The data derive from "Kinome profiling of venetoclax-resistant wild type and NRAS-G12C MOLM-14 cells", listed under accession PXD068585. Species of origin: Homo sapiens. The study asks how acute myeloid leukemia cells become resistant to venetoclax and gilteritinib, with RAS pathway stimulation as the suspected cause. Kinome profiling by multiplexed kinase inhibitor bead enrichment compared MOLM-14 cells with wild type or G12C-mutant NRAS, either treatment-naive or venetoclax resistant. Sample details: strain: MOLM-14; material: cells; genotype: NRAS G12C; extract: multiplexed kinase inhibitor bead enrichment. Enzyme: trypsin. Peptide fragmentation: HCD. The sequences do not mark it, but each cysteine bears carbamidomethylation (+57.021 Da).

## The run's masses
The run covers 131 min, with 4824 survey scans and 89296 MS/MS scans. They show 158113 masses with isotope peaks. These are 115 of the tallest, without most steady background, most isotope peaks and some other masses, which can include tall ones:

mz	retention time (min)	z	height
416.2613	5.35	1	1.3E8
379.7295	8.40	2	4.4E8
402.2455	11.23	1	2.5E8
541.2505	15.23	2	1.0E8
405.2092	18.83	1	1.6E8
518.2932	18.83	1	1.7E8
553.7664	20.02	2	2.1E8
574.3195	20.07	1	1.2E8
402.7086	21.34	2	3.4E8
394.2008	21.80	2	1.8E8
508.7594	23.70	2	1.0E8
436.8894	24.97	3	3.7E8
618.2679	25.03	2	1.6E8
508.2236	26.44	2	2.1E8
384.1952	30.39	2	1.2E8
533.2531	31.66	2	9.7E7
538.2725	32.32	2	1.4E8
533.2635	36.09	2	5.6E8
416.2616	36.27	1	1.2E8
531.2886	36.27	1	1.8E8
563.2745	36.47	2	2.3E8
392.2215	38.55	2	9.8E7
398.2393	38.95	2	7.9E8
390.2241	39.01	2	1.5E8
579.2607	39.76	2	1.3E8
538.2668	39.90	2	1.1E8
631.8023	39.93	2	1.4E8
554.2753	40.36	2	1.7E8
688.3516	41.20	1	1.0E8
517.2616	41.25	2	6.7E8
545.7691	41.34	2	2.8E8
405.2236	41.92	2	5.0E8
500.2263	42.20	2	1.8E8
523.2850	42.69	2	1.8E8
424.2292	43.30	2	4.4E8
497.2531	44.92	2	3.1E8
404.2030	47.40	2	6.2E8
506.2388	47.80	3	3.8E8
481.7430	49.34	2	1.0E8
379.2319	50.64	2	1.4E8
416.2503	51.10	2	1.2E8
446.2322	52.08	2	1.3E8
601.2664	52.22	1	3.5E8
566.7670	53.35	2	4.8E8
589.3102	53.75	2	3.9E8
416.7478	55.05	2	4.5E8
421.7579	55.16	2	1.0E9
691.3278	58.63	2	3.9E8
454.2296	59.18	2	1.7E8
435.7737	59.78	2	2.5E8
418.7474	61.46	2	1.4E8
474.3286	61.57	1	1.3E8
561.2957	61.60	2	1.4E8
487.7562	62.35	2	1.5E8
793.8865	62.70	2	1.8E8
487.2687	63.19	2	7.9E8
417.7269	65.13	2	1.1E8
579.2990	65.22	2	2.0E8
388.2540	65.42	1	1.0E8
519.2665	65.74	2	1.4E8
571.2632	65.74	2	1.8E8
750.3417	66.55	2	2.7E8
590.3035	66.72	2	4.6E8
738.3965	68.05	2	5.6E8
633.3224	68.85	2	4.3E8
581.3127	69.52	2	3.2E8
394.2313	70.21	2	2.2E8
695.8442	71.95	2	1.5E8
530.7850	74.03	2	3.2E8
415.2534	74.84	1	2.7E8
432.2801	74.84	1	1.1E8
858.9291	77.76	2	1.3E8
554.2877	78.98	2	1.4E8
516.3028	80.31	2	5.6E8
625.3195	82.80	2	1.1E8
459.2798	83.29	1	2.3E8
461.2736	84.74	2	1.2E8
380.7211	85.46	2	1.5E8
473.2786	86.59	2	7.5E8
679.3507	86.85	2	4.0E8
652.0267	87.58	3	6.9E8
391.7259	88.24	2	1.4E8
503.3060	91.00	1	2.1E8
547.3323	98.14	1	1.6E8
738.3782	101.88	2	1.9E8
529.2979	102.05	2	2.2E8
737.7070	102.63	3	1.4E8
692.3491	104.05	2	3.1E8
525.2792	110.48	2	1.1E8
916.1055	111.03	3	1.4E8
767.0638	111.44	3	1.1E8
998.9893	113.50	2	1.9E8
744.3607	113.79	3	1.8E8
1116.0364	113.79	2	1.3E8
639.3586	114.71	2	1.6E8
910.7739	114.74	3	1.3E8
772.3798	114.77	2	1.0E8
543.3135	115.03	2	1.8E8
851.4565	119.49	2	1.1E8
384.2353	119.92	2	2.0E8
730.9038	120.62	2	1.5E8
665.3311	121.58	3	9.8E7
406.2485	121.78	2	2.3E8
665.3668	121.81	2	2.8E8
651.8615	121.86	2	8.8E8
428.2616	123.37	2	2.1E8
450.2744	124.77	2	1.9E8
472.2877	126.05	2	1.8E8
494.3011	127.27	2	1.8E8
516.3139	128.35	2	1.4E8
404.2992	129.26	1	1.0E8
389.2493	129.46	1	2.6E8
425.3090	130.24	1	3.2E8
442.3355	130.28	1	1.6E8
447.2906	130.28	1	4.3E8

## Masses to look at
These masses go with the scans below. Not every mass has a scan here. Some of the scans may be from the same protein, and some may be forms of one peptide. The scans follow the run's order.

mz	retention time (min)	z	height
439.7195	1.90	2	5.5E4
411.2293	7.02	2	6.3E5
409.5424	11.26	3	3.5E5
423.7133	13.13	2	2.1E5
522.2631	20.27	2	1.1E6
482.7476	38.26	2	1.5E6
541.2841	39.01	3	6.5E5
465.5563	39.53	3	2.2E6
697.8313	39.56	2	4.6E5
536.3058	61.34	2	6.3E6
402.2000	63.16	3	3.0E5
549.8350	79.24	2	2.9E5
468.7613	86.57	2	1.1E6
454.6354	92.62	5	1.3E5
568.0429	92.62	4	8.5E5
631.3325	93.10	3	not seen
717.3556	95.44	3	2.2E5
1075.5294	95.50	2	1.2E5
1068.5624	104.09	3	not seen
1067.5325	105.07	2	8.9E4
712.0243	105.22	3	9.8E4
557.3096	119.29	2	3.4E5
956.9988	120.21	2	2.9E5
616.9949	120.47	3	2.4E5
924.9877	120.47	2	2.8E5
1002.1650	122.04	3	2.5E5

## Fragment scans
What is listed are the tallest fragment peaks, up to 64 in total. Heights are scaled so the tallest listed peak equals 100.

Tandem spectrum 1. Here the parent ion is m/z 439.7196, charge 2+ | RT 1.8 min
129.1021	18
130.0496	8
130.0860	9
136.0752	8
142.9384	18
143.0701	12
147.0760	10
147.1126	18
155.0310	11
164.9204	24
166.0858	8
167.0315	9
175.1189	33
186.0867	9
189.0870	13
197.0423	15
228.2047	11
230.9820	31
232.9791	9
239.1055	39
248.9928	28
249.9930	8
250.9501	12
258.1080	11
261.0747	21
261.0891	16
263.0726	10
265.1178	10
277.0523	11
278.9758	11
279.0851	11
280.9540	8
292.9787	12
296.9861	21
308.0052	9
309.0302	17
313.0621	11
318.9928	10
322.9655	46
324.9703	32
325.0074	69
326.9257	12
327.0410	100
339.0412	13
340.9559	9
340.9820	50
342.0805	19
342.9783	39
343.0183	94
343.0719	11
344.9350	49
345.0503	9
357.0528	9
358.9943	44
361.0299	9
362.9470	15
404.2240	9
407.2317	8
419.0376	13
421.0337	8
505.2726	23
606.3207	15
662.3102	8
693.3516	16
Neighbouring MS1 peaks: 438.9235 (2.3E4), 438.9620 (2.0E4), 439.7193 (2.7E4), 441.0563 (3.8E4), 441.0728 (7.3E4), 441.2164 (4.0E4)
Matched peaks:
175.1189 y_1+
186.0867 b_2+
404.2240 y_4+
505.2726 y_5+
606.3207 y_6+
693.3516 y_7+
Best hit: ANSTTTAGR
P(correct): 90%
From: Bromodomain-containing protein 3 (BRD3, Q15059)

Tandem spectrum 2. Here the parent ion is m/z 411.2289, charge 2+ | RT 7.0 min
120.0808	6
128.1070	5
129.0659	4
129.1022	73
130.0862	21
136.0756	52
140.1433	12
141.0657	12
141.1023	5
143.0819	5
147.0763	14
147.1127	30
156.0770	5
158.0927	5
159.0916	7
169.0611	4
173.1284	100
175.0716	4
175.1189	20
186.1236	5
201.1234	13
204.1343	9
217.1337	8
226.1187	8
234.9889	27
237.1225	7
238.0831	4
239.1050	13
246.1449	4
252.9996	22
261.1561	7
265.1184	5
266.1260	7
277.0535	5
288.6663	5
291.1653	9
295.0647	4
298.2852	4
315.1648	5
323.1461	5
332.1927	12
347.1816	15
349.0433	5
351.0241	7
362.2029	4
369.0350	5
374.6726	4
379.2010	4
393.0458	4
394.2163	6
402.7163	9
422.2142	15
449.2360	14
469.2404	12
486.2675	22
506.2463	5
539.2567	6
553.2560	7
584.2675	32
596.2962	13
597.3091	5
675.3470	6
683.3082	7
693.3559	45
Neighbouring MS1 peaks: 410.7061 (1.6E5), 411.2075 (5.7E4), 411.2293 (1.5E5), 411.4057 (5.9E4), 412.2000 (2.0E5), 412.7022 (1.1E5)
Matched peaks:
120.0808 Imm-F
129.1022 y_1-H2O+
130.0862 y_1-NH3+
147.1127 y_1+
186.1236 y_2-H2O+
204.1343 y_2+
291.1653 y_3+
347.1816 y_7++
362.2029 y_4+
402.7163 precursor-NH3++
449.2360 y_5+
675.3470 b_7+
693.3559 y_7+
Best hit: KPFSASGK
P(correct): 99%
From: Bromodomain-containing protein 3 (BRD3, Q15059)

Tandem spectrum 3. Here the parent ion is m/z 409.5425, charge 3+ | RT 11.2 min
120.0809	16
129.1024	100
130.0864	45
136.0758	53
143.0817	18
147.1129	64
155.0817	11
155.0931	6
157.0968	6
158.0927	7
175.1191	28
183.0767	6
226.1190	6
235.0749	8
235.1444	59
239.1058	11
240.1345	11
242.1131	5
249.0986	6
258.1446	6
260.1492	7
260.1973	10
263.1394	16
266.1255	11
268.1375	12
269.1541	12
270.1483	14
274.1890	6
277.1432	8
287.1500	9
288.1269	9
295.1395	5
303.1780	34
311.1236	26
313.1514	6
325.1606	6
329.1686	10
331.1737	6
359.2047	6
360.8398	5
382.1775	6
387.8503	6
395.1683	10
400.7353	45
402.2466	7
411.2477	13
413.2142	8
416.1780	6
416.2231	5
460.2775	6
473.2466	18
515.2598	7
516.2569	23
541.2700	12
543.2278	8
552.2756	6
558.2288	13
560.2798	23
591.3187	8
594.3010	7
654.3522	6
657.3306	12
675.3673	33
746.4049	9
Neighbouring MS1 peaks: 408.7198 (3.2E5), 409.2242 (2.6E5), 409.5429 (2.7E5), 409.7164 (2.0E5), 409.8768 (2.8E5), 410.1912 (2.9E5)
Matched peaks:
158.0927 y_1-NH3+
175.1191 y_1+
240.1345 b_2-H2O+
258.1446 b_2+
329.1686 y_7++
359.2047 y_3+
416.2231 y_4+
473.2466 y_5+
552.2756 b_6-H2O+
560.2798 y_6+
657.3306 y_7+
Best hit: EKPGSAPSGGPSR
P(correct): 90%
From: Bromodomain-containing protein 3 (BRD3, Q15059)

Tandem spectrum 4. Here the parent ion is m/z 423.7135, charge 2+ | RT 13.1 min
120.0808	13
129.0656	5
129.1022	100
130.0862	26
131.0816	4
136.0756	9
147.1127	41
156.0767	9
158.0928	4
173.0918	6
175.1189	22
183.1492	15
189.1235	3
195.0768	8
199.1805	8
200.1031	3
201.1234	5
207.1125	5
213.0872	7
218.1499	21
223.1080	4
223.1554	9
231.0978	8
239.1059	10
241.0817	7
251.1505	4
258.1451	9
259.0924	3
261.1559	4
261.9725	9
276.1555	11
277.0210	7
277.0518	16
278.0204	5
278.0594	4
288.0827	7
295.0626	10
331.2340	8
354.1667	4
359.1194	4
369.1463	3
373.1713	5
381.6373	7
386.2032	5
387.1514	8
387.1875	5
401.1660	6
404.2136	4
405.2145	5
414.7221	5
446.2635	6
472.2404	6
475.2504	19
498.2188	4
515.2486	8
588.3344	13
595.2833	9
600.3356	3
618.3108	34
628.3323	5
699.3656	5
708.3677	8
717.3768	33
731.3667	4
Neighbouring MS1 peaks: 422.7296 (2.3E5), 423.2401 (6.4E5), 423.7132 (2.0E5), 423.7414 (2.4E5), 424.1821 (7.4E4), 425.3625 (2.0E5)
Matched peaks:
129.1022 y_1-H2O+
130.0862 y_1-NH3+
147.1127 y_1+
231.0978 a_2+
241.0817 b_2-H2O+
258.1451 y_2-H2O+
259.0924 b_2+
276.1555 y_2+
354.1667 b_3-H2O+
386.2032 y_3-H2O+
387.1875 y_3-NH3+
404.2136 y_3+
475.2504 y_4+
588.3344 y_5+
699.3656 y_6-H2O+
717.3768 y_6+
Best hit: EELAQEK
P(correct): 99%
From: Bromodomain-containing protein 3 (BRD3, Q15059)
Likely also present: KVGDDIAK/2 at m/z 423.24, with y_2+ 218.1499, y_3+ 331.2340, y_4+ 446.2635, b_5+ 515.2486, y_6+ 618.3108, b_6+ 628.3323

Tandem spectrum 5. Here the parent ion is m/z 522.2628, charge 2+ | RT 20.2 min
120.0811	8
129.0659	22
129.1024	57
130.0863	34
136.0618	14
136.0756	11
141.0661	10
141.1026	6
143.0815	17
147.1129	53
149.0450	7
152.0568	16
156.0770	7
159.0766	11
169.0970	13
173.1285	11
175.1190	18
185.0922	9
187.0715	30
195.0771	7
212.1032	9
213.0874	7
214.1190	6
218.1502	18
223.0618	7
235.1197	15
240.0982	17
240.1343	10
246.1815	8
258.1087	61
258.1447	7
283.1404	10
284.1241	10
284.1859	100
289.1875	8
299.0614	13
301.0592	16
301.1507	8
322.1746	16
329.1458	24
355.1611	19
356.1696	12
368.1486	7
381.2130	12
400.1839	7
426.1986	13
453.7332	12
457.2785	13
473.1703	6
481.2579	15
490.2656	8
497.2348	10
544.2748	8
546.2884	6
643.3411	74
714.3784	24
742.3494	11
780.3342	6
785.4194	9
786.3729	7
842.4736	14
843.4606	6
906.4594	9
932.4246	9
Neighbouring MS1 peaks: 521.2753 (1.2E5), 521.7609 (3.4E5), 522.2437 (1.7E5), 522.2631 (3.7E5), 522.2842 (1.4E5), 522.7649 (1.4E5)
Matched peaks:
129.1024 y_1-H2O+
130.0863 y_1-NH3+
147.1129 y_1+
235.1197 b_2+
246.1815 y_2+
453.7332 y_8++
490.2656 precursor-CH4SO++
780.3342 b_7-H2O+
906.4594 y_8+
Best hit: HPM(+15.99)DLSTVK
P(correct): 90%
From: Bromodomain-containing protein 3 (BRD3, Q15059) (or a close relative)

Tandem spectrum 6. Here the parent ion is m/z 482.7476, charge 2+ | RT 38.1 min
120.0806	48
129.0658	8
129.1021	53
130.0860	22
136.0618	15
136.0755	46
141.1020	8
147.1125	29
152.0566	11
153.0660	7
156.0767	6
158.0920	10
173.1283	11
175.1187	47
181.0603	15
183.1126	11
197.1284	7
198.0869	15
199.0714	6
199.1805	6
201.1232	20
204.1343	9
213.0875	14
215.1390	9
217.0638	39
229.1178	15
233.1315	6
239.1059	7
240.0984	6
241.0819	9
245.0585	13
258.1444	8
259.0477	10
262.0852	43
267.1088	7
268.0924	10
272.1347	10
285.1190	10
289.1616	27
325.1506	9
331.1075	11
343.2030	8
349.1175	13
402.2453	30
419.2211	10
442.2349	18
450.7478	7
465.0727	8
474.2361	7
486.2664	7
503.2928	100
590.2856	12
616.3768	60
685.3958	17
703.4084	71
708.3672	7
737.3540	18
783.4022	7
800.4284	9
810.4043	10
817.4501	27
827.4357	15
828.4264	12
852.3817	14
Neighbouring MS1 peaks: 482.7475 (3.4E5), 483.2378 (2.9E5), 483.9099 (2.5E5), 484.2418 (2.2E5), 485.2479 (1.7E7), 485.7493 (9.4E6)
Matched peaks:
158.0920 y_1-NH3+
173.1283 int SL-CO
175.1187 y_1+
183.1126 int SL-H2O
197.1284 int LT-H2O
198.0869 b_2-CH4SO+
201.1232 int SL
215.1390 int LT
245.0585 b_2-NH3+
262.0852 b_2+
272.1347 y_2-NH3+
285.1190 b_3-CH4SO+
289.1616 y_2+
331.1075 b_3-H2O+
343.2030 y_6-H2O++
349.1175 b_3+
402.2453 y_3+
450.7478 precursor-CH4SO++
474.2361 precursor-NH3++
486.2664 y_4-NH3+
503.2928 y_4+
616.3768 y_5+
685.3958 y_6-H2O+
703.4084 y_6+
800.4284 y_7-NH3+
817.4501 y_7+
Best hit: M(+15.99)NSLTLNR
P(correct): 99%
From: Conserved oligomeric Golgi complex subunit 8 (COG8, Q96MW5)

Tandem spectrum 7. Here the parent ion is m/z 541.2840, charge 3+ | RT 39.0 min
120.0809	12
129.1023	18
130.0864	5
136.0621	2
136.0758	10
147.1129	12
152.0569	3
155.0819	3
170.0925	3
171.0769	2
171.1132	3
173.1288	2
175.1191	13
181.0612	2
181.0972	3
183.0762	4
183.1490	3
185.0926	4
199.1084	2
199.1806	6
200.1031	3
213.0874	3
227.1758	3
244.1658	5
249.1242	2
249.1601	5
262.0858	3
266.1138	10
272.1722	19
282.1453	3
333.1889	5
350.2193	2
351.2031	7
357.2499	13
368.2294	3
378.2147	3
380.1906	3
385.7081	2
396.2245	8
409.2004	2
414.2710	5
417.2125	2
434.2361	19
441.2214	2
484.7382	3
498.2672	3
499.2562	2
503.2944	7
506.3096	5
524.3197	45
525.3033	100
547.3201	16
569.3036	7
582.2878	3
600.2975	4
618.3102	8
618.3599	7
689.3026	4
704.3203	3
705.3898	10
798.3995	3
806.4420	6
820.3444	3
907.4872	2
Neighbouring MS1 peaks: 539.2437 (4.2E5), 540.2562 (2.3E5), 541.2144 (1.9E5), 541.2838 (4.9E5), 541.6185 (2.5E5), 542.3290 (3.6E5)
Matched peaks:
175.1191 y_1+
333.1889 y_3+
417.2125 y_4-NH3+
434.2361 y_4+
499.2562 b_5-H2O+
547.3201 y_5+
600.2975 b_6-H2O+
618.3102 b_6+
618.3599 y_6+
705.3898 y_7+
798.3995 b_8-H2O+
806.4420 y_8+
907.4872 y_9+
Best hit: KADTTTPTTSAITASR
P(correct): 99%
From: Bromodomain-containing protein 3 (BRD3, Q15059)

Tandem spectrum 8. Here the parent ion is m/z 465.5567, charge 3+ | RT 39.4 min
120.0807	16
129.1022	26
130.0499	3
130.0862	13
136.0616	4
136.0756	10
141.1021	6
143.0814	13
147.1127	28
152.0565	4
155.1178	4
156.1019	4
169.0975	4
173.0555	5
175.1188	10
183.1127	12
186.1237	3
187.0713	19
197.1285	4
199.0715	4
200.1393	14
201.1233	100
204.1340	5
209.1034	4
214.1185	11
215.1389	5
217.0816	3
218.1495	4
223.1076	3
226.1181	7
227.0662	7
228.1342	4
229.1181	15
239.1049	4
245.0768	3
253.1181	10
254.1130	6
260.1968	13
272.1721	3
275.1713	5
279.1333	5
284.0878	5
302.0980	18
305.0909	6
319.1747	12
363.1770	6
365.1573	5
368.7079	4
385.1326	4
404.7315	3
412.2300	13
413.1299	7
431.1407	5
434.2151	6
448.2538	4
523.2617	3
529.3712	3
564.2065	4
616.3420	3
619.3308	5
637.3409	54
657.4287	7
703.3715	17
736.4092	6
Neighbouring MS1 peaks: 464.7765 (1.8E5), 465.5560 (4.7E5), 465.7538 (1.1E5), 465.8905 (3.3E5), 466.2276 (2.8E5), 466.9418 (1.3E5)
Matched peaks:
129.1022 y_1-H2O+
130.0862 y_1-NH3+
147.1127 y_1+
173.0555 int DG
186.1237 y_2-H2O+
187.0713 int GE
197.1285 int VP
201.1233 a_2+
204.1340 y_2+
209.1034 int HA
217.0816 int ED-CO
226.1181 int PQ
227.0662 int ED-H2O
229.1181 b_2+
245.0768 int ED
275.1713 y_3+
284.0878 int EDG-H2O
302.0980 int EDG
319.1747 y_6++
363.1770 int PQH
368.7079 y_7++
412.2300 y_4+
431.1407 int EDGE
434.2151 int PQHA
523.2617 y_5-NH3+
637.3409 y_6+
736.4092 y_7+
Best hit: DLEDGEVPQHAGK
P(correct): 99%
From: Bromodomain-containing protein 3 (BRD3, Q15059)

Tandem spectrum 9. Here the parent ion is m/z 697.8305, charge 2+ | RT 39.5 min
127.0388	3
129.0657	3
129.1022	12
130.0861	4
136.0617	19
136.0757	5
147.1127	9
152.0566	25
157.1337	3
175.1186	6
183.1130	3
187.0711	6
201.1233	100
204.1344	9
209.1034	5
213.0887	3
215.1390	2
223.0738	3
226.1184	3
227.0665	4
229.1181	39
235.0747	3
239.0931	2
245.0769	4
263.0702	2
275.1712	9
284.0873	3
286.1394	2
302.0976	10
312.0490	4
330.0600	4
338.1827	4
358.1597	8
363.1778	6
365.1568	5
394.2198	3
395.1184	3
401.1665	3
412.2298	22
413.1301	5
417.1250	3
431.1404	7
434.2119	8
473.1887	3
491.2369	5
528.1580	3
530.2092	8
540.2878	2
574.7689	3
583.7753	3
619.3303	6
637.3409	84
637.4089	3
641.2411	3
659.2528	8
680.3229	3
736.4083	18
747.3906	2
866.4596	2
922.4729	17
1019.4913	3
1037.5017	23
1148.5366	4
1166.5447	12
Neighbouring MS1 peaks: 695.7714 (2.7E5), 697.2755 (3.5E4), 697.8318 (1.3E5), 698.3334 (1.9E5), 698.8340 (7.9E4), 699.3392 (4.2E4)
The same neutral mass as scan 8, at another charge and at about the same time. Recurring here: scan 8's b_2+, y_1+, y_2+, y_3+, y_4+, y_6+ and y_7+.
Matched peaks:
129.0657 int AG
129.1022 y_1-H2O+
130.0861 y_1-NH3+
147.1127 y_1+
187.0711 int GE
201.1233 a_2+
204.1344 y_2+
209.1034 int HA
226.1184 int PQ
227.0665 int ED-H2O
229.1181 b_2+
245.0769 int ED
275.1712 y_3+
284.0873 int EDG-H2O
286.1394 int GEV
302.0976 int EDG
358.1597 b_3+
363.1778 int PQH
394.2198 y_4-H2O+
401.1665 int DGEV
412.2298 y_4+
431.1404 int EDGE
434.2119 int PQHA
473.1887 b_4+
491.2369 int PQHAG
530.2092 b_5+
540.2878 y_5+
574.7689 y_11-H2O++
583.7753 y_11++
637.3409 y_6+
641.2411 b_6-H2O+
659.2528 b_6+
736.4083 y_7+
922.4729 y_9+
1019.4913 y_10-H2O+
1037.5017 y_10+
1148.5366 y_11-H2O+
1166.5447 y_11+
Best hit: DLEDGEVPQHAGK
P(correct): 99%
From: Bromodomain-containing protein 3 (BRD3, Q15059)

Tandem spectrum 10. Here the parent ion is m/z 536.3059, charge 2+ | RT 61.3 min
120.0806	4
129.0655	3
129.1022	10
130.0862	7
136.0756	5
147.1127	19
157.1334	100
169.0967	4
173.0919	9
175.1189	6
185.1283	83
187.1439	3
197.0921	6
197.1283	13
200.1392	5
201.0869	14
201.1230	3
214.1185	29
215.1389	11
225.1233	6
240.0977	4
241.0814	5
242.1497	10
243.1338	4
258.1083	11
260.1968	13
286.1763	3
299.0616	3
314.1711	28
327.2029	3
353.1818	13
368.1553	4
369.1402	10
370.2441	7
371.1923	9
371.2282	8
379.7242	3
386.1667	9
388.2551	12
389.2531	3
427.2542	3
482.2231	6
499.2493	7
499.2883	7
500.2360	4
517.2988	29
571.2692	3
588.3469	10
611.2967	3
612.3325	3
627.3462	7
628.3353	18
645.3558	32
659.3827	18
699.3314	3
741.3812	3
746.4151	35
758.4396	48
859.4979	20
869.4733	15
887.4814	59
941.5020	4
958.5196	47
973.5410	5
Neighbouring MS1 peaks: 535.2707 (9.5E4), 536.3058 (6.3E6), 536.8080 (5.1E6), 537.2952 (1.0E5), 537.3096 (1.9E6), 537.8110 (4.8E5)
Matched peaks:
129.1022 y_1-H2O+
130.0862 y_1-NH3+
147.1127 y_1+
157.1334 a_2+
173.0919 int AE-CO
185.1283 b_2+
201.0869 int AE
215.1389 int EL-CO
225.1233 int EL-H2O
240.0977 int QE-H2O
242.1497 int LQ
243.1338 int EL
258.1083 int QE
260.1968 y_2+
286.1763 a_3+
314.1711 b_3+
353.1818 int ELQ-H2O
368.1553 int QEQ-H2O
370.2441 y_3-H2O+
371.1923 int ELQ
371.2282 y_3-NH3+
379.7242 y_6++
386.1667 int QEQ
388.2551 y_3+
427.2542 b_4+
499.2493 int LQEQ
499.2883 y_4-H2O+
500.2360 int ELQE
517.2988 y_4+
627.3462 y_5-H2O+
628.3353 y_5-NH3+
645.3558 y_5+
758.4396 y_6+
869.4733 y_7-H2O+
887.4814 y_7+
941.5020 y_8-NH3+
958.5196 y_8+
Best hit: LAELQEQLK
P(correct): 99%
From: Bromodomain-containing protein 3 (BRD3, Q15059) (or a close relative)
Likely also present: VNLSAAQTLR/2 at m/z 536.81, with y_1+ 175.1189, b_2+ 214.1185, b_3+ 327.2029, y_3+ 389.2531, y_5+ 588.3469, y_6+ 659.3827, y_7+ 746.4151, y_8+ 859.4979, y_9+ 973.5410

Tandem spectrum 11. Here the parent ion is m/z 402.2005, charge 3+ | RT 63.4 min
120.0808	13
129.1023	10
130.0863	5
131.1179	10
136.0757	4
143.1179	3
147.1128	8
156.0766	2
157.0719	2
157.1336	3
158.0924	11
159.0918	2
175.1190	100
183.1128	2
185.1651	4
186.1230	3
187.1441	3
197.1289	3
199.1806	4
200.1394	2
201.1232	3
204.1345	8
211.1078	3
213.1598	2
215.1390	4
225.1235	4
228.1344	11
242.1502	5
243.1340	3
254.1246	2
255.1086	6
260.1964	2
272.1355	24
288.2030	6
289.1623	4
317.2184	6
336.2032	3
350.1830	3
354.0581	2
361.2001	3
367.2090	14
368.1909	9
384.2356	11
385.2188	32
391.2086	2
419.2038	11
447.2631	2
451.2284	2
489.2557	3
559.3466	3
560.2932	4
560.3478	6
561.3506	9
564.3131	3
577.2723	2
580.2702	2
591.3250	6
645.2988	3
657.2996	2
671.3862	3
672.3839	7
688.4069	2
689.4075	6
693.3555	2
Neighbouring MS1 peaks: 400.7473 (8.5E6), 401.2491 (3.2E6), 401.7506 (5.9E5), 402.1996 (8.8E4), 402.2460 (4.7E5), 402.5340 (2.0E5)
Matched peaks:
120.0808 Imm-F
158.0924 y_1-NH3+
159.0918 Imm-W
175.1190 y_1+
254.1246 b_2-H2O+
255.1086 b_2-NH3+
272.1355 b_2+
361.2001 y_2+
391.2086 a_3+
419.2038 b_3+
489.2557 y_3+
560.2932 y_4+
645.2988 b_5+
Best hit: DRFPEAQWR
P(correct): 99%
From: Conserved oligomeric Golgi complex subunit 8 (COG8, Q96MW5)

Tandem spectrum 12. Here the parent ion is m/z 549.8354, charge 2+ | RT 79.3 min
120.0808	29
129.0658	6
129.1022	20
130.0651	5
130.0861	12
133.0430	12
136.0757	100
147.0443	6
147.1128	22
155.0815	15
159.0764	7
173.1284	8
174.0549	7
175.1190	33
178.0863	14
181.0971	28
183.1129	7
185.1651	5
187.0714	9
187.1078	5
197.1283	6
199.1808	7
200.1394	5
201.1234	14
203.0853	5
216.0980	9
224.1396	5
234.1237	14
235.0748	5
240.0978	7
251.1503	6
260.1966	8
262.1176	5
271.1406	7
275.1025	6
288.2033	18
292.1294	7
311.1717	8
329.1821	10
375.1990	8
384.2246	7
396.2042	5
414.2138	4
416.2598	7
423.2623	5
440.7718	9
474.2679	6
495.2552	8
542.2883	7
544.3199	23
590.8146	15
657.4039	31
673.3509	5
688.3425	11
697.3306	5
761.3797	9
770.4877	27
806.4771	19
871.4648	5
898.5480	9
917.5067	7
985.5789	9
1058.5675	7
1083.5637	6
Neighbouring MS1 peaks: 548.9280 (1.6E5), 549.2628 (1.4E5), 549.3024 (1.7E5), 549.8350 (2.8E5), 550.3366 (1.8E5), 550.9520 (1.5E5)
Matched peaks:
173.1284 a_2+
175.1190 y_1+
183.1129 b_2-H2O+
201.1234 b_2+
288.2033 y_2+
311.1717 b_3-H2O+
329.1821 b_3+
416.2598 y_3+
544.3199 y_4+
657.4039 y_5+
770.4877 y_6+
898.5480 y_7+
985.5789 y_8+
Best hit: LSQLIQQLR
P(correct): 99%
From: Conserved oligomeric Golgi complex subunit 8 (COG8, Q96MW5)

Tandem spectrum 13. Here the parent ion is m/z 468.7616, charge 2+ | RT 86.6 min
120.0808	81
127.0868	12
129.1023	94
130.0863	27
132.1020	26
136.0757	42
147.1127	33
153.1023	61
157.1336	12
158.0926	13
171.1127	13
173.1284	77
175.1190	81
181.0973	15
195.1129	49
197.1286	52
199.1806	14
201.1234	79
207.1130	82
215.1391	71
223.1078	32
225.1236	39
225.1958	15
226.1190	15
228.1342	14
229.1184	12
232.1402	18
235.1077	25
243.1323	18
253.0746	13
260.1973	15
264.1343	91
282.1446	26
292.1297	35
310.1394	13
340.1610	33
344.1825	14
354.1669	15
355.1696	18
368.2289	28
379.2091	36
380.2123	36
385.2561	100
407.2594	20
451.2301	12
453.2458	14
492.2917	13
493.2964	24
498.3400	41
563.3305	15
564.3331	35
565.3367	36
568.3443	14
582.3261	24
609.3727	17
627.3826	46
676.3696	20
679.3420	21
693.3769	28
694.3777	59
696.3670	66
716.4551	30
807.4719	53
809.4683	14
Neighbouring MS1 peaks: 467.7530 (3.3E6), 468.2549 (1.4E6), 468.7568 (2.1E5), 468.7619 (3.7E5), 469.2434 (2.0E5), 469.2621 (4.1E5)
Matched peaks:
129.1023 y_1-H2O+
130.0863 y_1-NH3+
136.0757 Imm-Y
147.1127 y_1+
215.1391 a_2+
225.1236 b_2-H2O+
243.1323 b_2+
344.1825 a_3+
354.1669 b_3-H2O+
565.3367 y_4+
676.3696 y_5-H2O+
694.3777 y_5+
807.4719 y_6+
Best hit: ELERYVK
P(correct): 65%
From: Bromodomain-containing protein 3 (BRD3, Q15059), if the peptide is right

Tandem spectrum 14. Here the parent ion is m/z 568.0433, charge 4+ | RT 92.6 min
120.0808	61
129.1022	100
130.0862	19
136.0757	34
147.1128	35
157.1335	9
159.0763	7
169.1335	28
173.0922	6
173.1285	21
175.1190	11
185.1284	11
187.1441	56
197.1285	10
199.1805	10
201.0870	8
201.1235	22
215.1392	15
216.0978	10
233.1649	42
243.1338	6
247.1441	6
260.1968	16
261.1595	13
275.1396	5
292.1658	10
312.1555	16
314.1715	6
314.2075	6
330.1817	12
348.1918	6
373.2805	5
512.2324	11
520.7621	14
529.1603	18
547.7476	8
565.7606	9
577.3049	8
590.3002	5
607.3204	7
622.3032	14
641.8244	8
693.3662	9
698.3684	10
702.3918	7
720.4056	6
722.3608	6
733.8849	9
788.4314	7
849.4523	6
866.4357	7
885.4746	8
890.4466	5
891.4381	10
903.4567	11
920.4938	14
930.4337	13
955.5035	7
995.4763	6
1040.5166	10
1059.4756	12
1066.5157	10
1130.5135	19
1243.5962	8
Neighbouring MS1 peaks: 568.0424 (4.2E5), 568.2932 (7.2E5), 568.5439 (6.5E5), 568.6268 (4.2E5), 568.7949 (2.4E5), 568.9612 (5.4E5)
Matched peaks:
129.1022 y_1-H2O+
130.0862 y_1-NH3+
136.0757 Imm-Y
147.1128 y_1+
187.1441 y_3++
260.1968 y_2+
275.1396 b_2-NH3+
292.1658 b_2+
312.1555 int PVD
314.1715 int EAL
373.2805 y_3+
512.2324 int PVDAE
520.7621 y_8++
577.3049 y_9++
641.8244 y_10++
698.3684 y_11++
733.8849 y_12++
788.4314 y_6+
903.4567 y_7+
1040.5166 y_8+
Best hit: YKPVDAEALELHDYHDIIK
P(correct): 99%
From: Bromodomain-containing protein 3 (BRD3, Q15059)

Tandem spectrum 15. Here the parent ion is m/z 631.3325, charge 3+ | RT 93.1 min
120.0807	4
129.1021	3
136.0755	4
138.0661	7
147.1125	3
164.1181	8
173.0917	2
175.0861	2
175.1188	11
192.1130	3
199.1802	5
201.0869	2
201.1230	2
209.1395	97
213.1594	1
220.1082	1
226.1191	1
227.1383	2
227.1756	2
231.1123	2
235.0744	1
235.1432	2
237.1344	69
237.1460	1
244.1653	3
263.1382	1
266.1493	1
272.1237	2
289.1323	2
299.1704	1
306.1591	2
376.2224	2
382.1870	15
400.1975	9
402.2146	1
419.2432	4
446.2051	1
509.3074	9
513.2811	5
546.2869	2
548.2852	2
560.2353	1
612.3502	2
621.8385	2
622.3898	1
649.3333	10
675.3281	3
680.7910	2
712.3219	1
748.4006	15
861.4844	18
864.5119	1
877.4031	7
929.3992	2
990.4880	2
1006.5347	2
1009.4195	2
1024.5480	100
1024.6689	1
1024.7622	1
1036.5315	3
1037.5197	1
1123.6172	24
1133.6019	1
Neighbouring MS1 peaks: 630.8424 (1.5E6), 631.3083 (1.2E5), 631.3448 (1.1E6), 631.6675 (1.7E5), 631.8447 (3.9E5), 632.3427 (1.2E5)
Matched peaks:
129.1021 y_1-H2O+
147.1125 y_1+
227.1383 y_2-NH3+
244.1653 y_2+
299.1704 b_3+
446.2051 b_4+
509.3074 y_5+
622.3898 y_6+
864.5119 y_8+
929.3992 b_8+
Best hit: VAQM(+15.99)PQEEVELLPPAPK
P(correct): 90%
From: Bromodomain-containing protein 3 (BRD3, Q15059)
Likely also present: HVYLVTELMR/2 at m/z 630.84, with y_1+ 175.1188, b_2+ 237.1344, y_2+ 306.1591, b_3+ 400.1975, y_3+ 419.2432, b_4+ 513.2811, y_4+ 548.2852, b_5+ 612.3502, y_5+ 649.3333, y_6+ 748.4006, y_7+ 861.4844, y_8+ 1024.5480, y_9+ 1123.6172

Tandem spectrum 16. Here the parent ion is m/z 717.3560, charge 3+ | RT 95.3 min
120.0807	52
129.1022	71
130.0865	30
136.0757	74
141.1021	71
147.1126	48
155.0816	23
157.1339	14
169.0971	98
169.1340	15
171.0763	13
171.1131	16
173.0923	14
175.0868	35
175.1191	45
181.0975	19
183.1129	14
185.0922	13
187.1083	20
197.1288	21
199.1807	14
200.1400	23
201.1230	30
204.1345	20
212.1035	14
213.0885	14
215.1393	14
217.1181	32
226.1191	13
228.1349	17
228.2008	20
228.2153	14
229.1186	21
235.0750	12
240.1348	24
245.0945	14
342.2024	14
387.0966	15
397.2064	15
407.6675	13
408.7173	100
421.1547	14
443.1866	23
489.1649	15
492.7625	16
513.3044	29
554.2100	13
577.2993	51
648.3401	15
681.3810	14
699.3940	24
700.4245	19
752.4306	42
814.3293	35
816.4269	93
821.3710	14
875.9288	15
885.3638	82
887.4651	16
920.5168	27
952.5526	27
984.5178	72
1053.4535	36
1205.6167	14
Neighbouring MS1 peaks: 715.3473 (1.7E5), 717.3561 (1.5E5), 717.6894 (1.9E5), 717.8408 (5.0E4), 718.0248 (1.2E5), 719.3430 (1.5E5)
Matched peaks:
129.1022 y_1-H2O+
130.0865 y_1-NH3+
147.1126 y_1+
181.0975 b_2-CH4SO+
217.1181 y_2-NH3+
240.1348 int APA
245.0945 b_2+
397.2064 int PVEA
408.7173 y_8++
489.1649 b_4+
492.7625 y_10++
513.3044 y_5-CH4SO+
577.2993 y_5+
648.3401 y_6+
752.4306 y_8-CH4SO+
814.3293 b_7+
816.4269 y_8+
821.3710 b_8-CH4SO+
885.3638 b_8+
887.4651 y_9+
920.5168 y_10-CH4SO+
984.5178 y_10+
1053.4535 b_10+
Best hit: M(+15.99)PDEPVEAPALPAPAAPM(+15.99)VSK
P(correct): 99%
From: Bromodomain-containing protein 3 (BRD3, Q15059)

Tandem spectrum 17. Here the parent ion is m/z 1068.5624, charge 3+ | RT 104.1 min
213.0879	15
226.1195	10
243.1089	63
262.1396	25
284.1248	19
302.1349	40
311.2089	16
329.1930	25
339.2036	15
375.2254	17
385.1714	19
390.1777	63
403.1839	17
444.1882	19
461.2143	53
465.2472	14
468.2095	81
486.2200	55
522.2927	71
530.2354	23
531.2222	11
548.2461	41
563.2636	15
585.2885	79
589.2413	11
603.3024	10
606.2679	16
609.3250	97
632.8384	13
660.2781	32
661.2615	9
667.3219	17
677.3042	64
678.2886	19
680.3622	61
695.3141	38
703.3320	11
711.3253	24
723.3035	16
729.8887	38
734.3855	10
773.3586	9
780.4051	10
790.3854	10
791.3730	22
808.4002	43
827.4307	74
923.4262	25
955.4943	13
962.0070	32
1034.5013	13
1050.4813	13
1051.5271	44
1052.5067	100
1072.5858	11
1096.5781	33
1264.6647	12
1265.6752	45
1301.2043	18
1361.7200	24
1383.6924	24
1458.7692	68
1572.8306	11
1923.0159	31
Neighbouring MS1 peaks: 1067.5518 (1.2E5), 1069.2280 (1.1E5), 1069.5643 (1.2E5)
Matched peaks:
213.0879 b_2-H2O+
226.1195 int PAG
284.1248 b_3-H2O+
302.1349 b_3+
329.1930 y_3+
339.2036 int VAPA
385.1714 b_4-H2O+
403.1839 b_4+
465.2472 int PGPVN
486.2200 b_5-H2O+
585.2885 b_6-H2O+
603.3024 b_6+
632.8384 y_12++
729.8887 y_14++
827.4307 y_16-H2O++
962.0070 y_19++
1096.5781 y_22++
1264.6647 y_12+
1265.6752 y_26++
1301.2043 y_27++
1361.7200 y_13+
1458.7692 y_14+
1572.8306 y_15+
1923.0159 y_19+
Best hit: (+42.01)-STATTVAPAGIPATPGPVNPPPPEVSNPSKPGR
P(correct): 90%
From: Bromodomain-containing protein 3 (BRD3, Q15059)

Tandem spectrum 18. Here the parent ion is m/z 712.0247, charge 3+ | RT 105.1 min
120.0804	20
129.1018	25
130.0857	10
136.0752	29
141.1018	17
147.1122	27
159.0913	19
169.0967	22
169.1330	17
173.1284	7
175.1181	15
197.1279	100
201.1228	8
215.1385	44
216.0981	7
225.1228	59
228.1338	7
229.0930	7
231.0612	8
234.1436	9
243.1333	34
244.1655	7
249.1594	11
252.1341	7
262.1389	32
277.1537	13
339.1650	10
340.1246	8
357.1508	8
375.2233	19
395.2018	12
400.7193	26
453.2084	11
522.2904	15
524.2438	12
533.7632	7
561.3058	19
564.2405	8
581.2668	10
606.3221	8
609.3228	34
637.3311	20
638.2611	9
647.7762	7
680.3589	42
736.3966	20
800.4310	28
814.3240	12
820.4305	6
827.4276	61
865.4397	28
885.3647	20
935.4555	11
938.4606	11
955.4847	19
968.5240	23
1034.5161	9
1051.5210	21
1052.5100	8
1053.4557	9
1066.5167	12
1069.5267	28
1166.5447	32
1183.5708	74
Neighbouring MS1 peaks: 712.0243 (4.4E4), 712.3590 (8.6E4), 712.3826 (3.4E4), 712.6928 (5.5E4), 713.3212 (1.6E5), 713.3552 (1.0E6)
Against scan 16, the neutral mass is about 15.99 Da lighter. The peaks in common include scan 16's b_7+, b_8+, b_10+ and y_1+. Moved by the same mass, divided by the ion's charge: scan 16's y_5+ to 561.3058, y_8+ to 800.4310, y_8++ to 400.7193, y_10+ to 968.5240.
Matched peaks:
129.1018 y_1-H2O+
130.0857 y_1-NH3+
147.1122 y_1+
234.1436 y_2+
400.7193 y_8++
561.3058 y_5+
800.4310 y_8+
814.3240 b_7+
885.3647 b_8+
968.5240 y_10+
1053.4557 b_10+
1166.5447 b_11+
Best hit: M(+15.99)PDEPVEAPALPAPAAPMVSK
P(correct): 90%
From: Bromodomain-containing protein 3 (BRD3, Q15059)

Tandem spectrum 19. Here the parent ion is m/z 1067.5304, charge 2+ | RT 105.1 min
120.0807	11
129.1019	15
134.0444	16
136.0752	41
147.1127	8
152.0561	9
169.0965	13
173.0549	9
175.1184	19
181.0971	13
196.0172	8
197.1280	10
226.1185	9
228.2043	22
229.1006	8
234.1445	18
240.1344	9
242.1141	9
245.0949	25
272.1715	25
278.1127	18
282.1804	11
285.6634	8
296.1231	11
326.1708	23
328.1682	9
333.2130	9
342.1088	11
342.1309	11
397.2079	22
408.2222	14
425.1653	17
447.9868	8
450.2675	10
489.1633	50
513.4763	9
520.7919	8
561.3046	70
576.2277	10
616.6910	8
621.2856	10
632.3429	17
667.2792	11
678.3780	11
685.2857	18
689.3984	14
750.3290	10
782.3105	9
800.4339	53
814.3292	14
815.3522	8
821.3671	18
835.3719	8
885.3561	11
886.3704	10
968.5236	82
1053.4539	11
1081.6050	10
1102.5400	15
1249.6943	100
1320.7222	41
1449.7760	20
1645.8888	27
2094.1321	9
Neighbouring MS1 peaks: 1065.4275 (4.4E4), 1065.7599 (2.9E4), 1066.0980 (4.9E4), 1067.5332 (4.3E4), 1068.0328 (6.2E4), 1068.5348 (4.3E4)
Same neutral mass as scan 18, at another charge and at about the same time. Recurring here: that scan's b_7+, b_8+, b_10+, y_1+, y_2+, y_5+, y_8+ and y_10+.
Matched peaks:
129.1019 y_1-H2O+
147.1127 y_1+
169.0965 int AP
181.0971 b_2-CH4SO+
197.1280 int PV
229.1006 int PM
234.1445 y_2+
240.1344 int APA
245.0949 b_2+
282.1804 int PAL
296.1231 b_3-CH4SO+
326.1708 int EPV
328.1682 int PMV
333.2130 y_3+
342.1088 b_3-H2O+
342.1309 int PDE
397.2079 int PVEA
408.2222 int PAPAA
425.1653 b_4-CH4SO+
450.2675 int PALPA
489.1633 b_4+
561.3046 y_5+
621.2856 b_6-CH4SO+
632.3429 y_6+
667.2792 b_6-H2O+
685.2857 b_6+
750.3290 b_7-CH4SO+
800.4339 y_8+
814.3292 b_7+
821.3671 b_8-CH4SO+
885.3561 b_8+
968.5236 y_10+
1053.4539 b_10+
1081.6050 y_11+
1102.5400 b_11-CH4SO+
1249.6943 y_13+
1320.7222 y_14+
1449.7760 y_15+
1645.8888 y_17+
Best hit: M(+15.99)PDEPVEAPALPAPAAPMVSK
P(correct): 99%
From: Bromodomain-containing protein 3 (BRD3, Q15059)

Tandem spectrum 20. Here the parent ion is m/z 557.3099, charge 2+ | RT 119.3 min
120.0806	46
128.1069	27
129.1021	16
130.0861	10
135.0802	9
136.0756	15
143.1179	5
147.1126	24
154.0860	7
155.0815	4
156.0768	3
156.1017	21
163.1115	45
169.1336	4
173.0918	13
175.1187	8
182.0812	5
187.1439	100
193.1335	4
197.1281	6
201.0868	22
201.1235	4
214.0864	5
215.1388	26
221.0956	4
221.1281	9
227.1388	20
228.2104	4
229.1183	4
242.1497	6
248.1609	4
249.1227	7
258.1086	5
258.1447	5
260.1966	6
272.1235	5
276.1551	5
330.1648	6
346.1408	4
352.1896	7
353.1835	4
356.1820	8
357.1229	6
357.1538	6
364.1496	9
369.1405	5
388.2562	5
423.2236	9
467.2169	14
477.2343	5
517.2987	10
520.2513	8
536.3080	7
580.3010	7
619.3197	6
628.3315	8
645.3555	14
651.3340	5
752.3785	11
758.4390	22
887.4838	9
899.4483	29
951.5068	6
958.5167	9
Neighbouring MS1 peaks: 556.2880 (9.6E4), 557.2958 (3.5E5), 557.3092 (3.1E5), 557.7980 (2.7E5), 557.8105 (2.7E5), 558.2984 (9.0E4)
Relative to scan 10, the neutral mass is about 42.01 Da heavier. Recurring here: that scan's y_1+, y_2+, y_3+, y_4+, y_5+, y_6+, y_7+ and y_8+. Moved by the same mass: that scan's b_2+ to 227.1388, b_3+ to 356.1820.
Matched peaks:
128.1069 a_1+
129.1021 y_1-H2O+
130.0861 y_1-NH3+
147.1126 y_1+
156.1017 b_1+
227.1388 b_2+
260.1966 y_2+
356.1820 b_3+
388.2562 y_3+
517.2987 y_4+
580.3010 b_5-NH3+
628.3315 y_5-NH3+
645.3555 y_5+
758.4390 y_6+
887.4838 y_7+
958.5167 y_8+
Best hit: (+42.01)-LAELQEQLK
P(correct): 85%
From: Bromodomain-containing protein 3 (BRD3, Q15059) (or a close relative)

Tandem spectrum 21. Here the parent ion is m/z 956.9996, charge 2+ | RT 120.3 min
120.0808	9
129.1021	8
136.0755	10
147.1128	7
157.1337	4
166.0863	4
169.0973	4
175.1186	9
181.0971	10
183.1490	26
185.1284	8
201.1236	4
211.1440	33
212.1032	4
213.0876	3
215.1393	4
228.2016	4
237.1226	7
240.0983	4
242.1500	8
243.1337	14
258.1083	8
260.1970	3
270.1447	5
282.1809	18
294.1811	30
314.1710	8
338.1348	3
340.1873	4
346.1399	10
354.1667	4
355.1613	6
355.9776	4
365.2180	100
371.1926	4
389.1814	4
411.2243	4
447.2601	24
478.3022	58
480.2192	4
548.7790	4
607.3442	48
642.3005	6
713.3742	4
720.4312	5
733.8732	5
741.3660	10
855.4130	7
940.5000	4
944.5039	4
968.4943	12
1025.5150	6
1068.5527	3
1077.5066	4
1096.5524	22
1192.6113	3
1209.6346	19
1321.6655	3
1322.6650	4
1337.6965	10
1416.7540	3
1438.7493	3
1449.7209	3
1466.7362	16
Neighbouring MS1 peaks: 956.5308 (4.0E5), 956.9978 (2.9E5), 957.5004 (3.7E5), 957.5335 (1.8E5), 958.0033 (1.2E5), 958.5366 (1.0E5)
Matched peaks:
120.0808 Imm-F
136.0755 Imm-Y
166.0863 y_1+
237.1226 y_2+
242.1500 int IGA
282.1809 int PLA
340.1873 int EPL
355.1613 int QEP
371.1926 int IQE
411.2243 int EPLA
447.2601 y_4+
548.7790 b_11++
642.3005 b_6+
713.3742 a_7+
733.8732 b_14++
741.3660 b_7+
855.4130 b_8+
940.5000 a_9+
968.4943 b_9+
1025.5150 b_10+
1068.5527 a_11+
1096.5524 b_11+
1192.6113 b_12-NH3+
1209.6346 b_12+
1337.6965 b_13+
1438.7493 a_14+
1449.7209 b_14-NH3+
1466.7362 b_14+
Best hit: YGNLGHVNIGAIQEPLAF
P(correct): 99%
From: Conserved oligomeric Golgi complex subunit 8 (COG8, Q96MW5)

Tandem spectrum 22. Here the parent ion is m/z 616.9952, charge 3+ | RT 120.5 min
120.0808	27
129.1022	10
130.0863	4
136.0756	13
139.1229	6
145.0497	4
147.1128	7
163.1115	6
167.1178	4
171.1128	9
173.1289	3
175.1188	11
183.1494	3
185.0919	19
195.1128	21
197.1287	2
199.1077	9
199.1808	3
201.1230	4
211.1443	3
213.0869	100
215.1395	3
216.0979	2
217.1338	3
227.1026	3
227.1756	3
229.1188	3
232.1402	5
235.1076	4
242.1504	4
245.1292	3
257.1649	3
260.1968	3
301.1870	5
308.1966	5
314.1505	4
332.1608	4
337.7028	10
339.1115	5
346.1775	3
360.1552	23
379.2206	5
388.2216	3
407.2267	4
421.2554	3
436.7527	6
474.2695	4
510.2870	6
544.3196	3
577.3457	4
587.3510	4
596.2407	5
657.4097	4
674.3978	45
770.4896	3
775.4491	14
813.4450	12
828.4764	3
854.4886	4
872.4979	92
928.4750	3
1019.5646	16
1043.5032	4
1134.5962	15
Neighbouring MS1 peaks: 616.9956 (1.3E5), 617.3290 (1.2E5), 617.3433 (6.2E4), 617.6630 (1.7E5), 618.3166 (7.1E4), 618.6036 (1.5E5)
Relative to scan 12, the neutral mass is about 750.31 Da heavier. Shared peaks include that scan's y_1+, y_4+, y_5+ and y_6+.
Matched peaks:
175.1188 y_1+
216.0979 b_2+
544.3196 y_4+
657.4097 y_5+
770.4896 y_6+
Best hit: QSM(+15.99)QLM(+15.99)LSQLIQQLR
P(correct): 90%
From: Conserved oligomeric Golgi complex subunit 8 (COG8, Q96MW5)

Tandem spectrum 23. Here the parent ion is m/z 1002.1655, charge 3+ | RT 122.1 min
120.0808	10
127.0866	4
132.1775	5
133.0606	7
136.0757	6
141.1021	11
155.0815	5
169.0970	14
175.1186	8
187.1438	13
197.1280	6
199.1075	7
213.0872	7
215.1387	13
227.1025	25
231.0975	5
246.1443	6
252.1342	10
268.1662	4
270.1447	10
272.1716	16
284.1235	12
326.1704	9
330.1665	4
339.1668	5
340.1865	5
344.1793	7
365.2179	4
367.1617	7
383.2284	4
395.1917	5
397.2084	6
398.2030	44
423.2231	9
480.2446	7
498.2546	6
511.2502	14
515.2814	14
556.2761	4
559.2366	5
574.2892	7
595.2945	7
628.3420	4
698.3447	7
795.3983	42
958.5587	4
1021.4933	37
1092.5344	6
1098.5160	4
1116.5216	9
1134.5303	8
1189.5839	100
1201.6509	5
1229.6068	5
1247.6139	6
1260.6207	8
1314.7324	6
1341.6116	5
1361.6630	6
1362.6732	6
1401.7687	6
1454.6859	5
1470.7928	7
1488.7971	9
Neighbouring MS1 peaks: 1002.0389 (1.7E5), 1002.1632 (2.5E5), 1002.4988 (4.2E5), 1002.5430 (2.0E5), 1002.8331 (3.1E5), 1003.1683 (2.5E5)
Matched peaks:
120.0808 Imm-F
127.0866 int GP-CO
141.1021 int AP-CO
155.0815 int GP
169.0970 int AP
175.1186 y_1+
187.1438 int TL-CO
197.1280 int TL-H2O
199.1075 int PE-CO
213.0872 b_2-H2O+
215.1387 int TL
227.1025 int PE
231.0975 b_2+
252.1342 int TAP-H2O
268.1662 int LGP
270.1447 int TAP
272.1716 y_2+
284.1235 int GPE
326.1704 b_3-H2O+
330.1665 int TLD
340.1865 int PEL
344.1793 b_3+
383.2284 int LTAP
395.1917 int PAPE
397.2084 int LGPE
398.2030 y_7++
511.2502 y_9++
574.2892 b_5-H2O+
595.2945 y_11++
698.3447 y_6+
795.3983 y_7+
1021.4933 y_9+
1092.5344 y_10+
1116.5216 b_10-H2O+
1134.5303 b_10+
1189.5839 y_11+
1229.6068 b_11-H2O+
1247.6139 b_11+
1260.6207 y_12+
1361.6630 y_13+
1362.6732 y_13+ M+1
Best hit: ETLFTLDDQALGPELTAPAPEPPAEEPR
P(correct): 90%
From: Conserved oligomeric Golgi complex subunit 8 (COG8, Q96MW5)

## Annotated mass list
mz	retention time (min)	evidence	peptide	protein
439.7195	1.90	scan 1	ANSTTTAGR	BRD3
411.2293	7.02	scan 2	KPFSASGK	BRD3
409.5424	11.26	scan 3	EKPGSAPSGGPSR	BRD3
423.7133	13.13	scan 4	EELAQEK	BRD3
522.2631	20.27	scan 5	HPM(+15.99)DLSTVK	BRD3 (or a close relative)
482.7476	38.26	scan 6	M(+15.99)NSLTLNR	COG8
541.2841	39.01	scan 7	KADTTTPTTSAITASR	BRD3
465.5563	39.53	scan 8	DLEDGEVPQHAGK	BRD3
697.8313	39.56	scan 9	DLEDGEVPQHAGK	BRD3
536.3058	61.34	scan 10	LAELQEQLK	BRD3 (or a close relative)
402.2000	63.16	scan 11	DRFPEAQWR	COG8
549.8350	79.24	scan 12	LSQLIQQLR	COG8
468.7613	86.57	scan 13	ELERYVK (uncertain)	BRD3, if the peptide is right
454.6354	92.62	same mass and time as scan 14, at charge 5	YKPVDAEALELHDYHDIIK	BRD3
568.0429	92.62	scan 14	YKPVDAEALELHDYHDIIK	BRD3
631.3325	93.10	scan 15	VAQM(+15.99)PQEEVELLPPAPK	BRD3
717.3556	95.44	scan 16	M(+15.99)PDEPVEAPALPAPAAPM(+15.99)VSK	BRD3
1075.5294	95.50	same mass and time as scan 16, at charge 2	M(+15.99)PDEPVEAPALPAPAAPM(+15.99)VSK	BRD3
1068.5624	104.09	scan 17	(+42.01)-STATTVAPAGIPATPGPVNPPPPEVSNPSKPGR	BRD3
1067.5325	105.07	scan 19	M(+15.99)PDEPVEAPALPAPAAPMVSK	BRD3
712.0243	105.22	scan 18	M(+15.99)PDEPVEAPALPAPAAPMVSK	BRD3
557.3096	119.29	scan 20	(+42.01)-LAELQEQLK	BRD3 (or a close relative)
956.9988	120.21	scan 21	YGNLGHVNIGAIQEPLAF	COG8
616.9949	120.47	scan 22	QSM(+15.99)QLM(+15.99)LSQLIQQLR	COG8
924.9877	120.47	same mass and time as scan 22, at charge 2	QSM(+15.99)QLM(+15.99)LSQLIQQLR	COG8
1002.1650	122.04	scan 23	ETLFTLDDQALGPELTAPAPEPPAEEPR	COG8

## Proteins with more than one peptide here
- Scans 1, 2, 3, 4, 5, 7, 8, 9, 10, 14, 15, 16, 17, 18, 19 and 20: 12 peptides of Bromodomain-containing protein 3 (BRD3, Q15059). These scans cover residues 2-34, 137-153, 245-260, 292-304, 335-362, 415-435, 463-471, 540-548, 643-650, 658-664 and 689-701 of its 726 residues. 2 of the peptides could also come from a close relative. Scan 13 may belong here too.
- Scans 6, 11, 12, 21, 22 and 23: 6 peptides of Conserved oligomeric Golgi complex subunit 8 (COG8, Q96MW5). These scans cover residues 33-41, 141-148, 203-217, 537-554 and 560-587 of its 612 residues.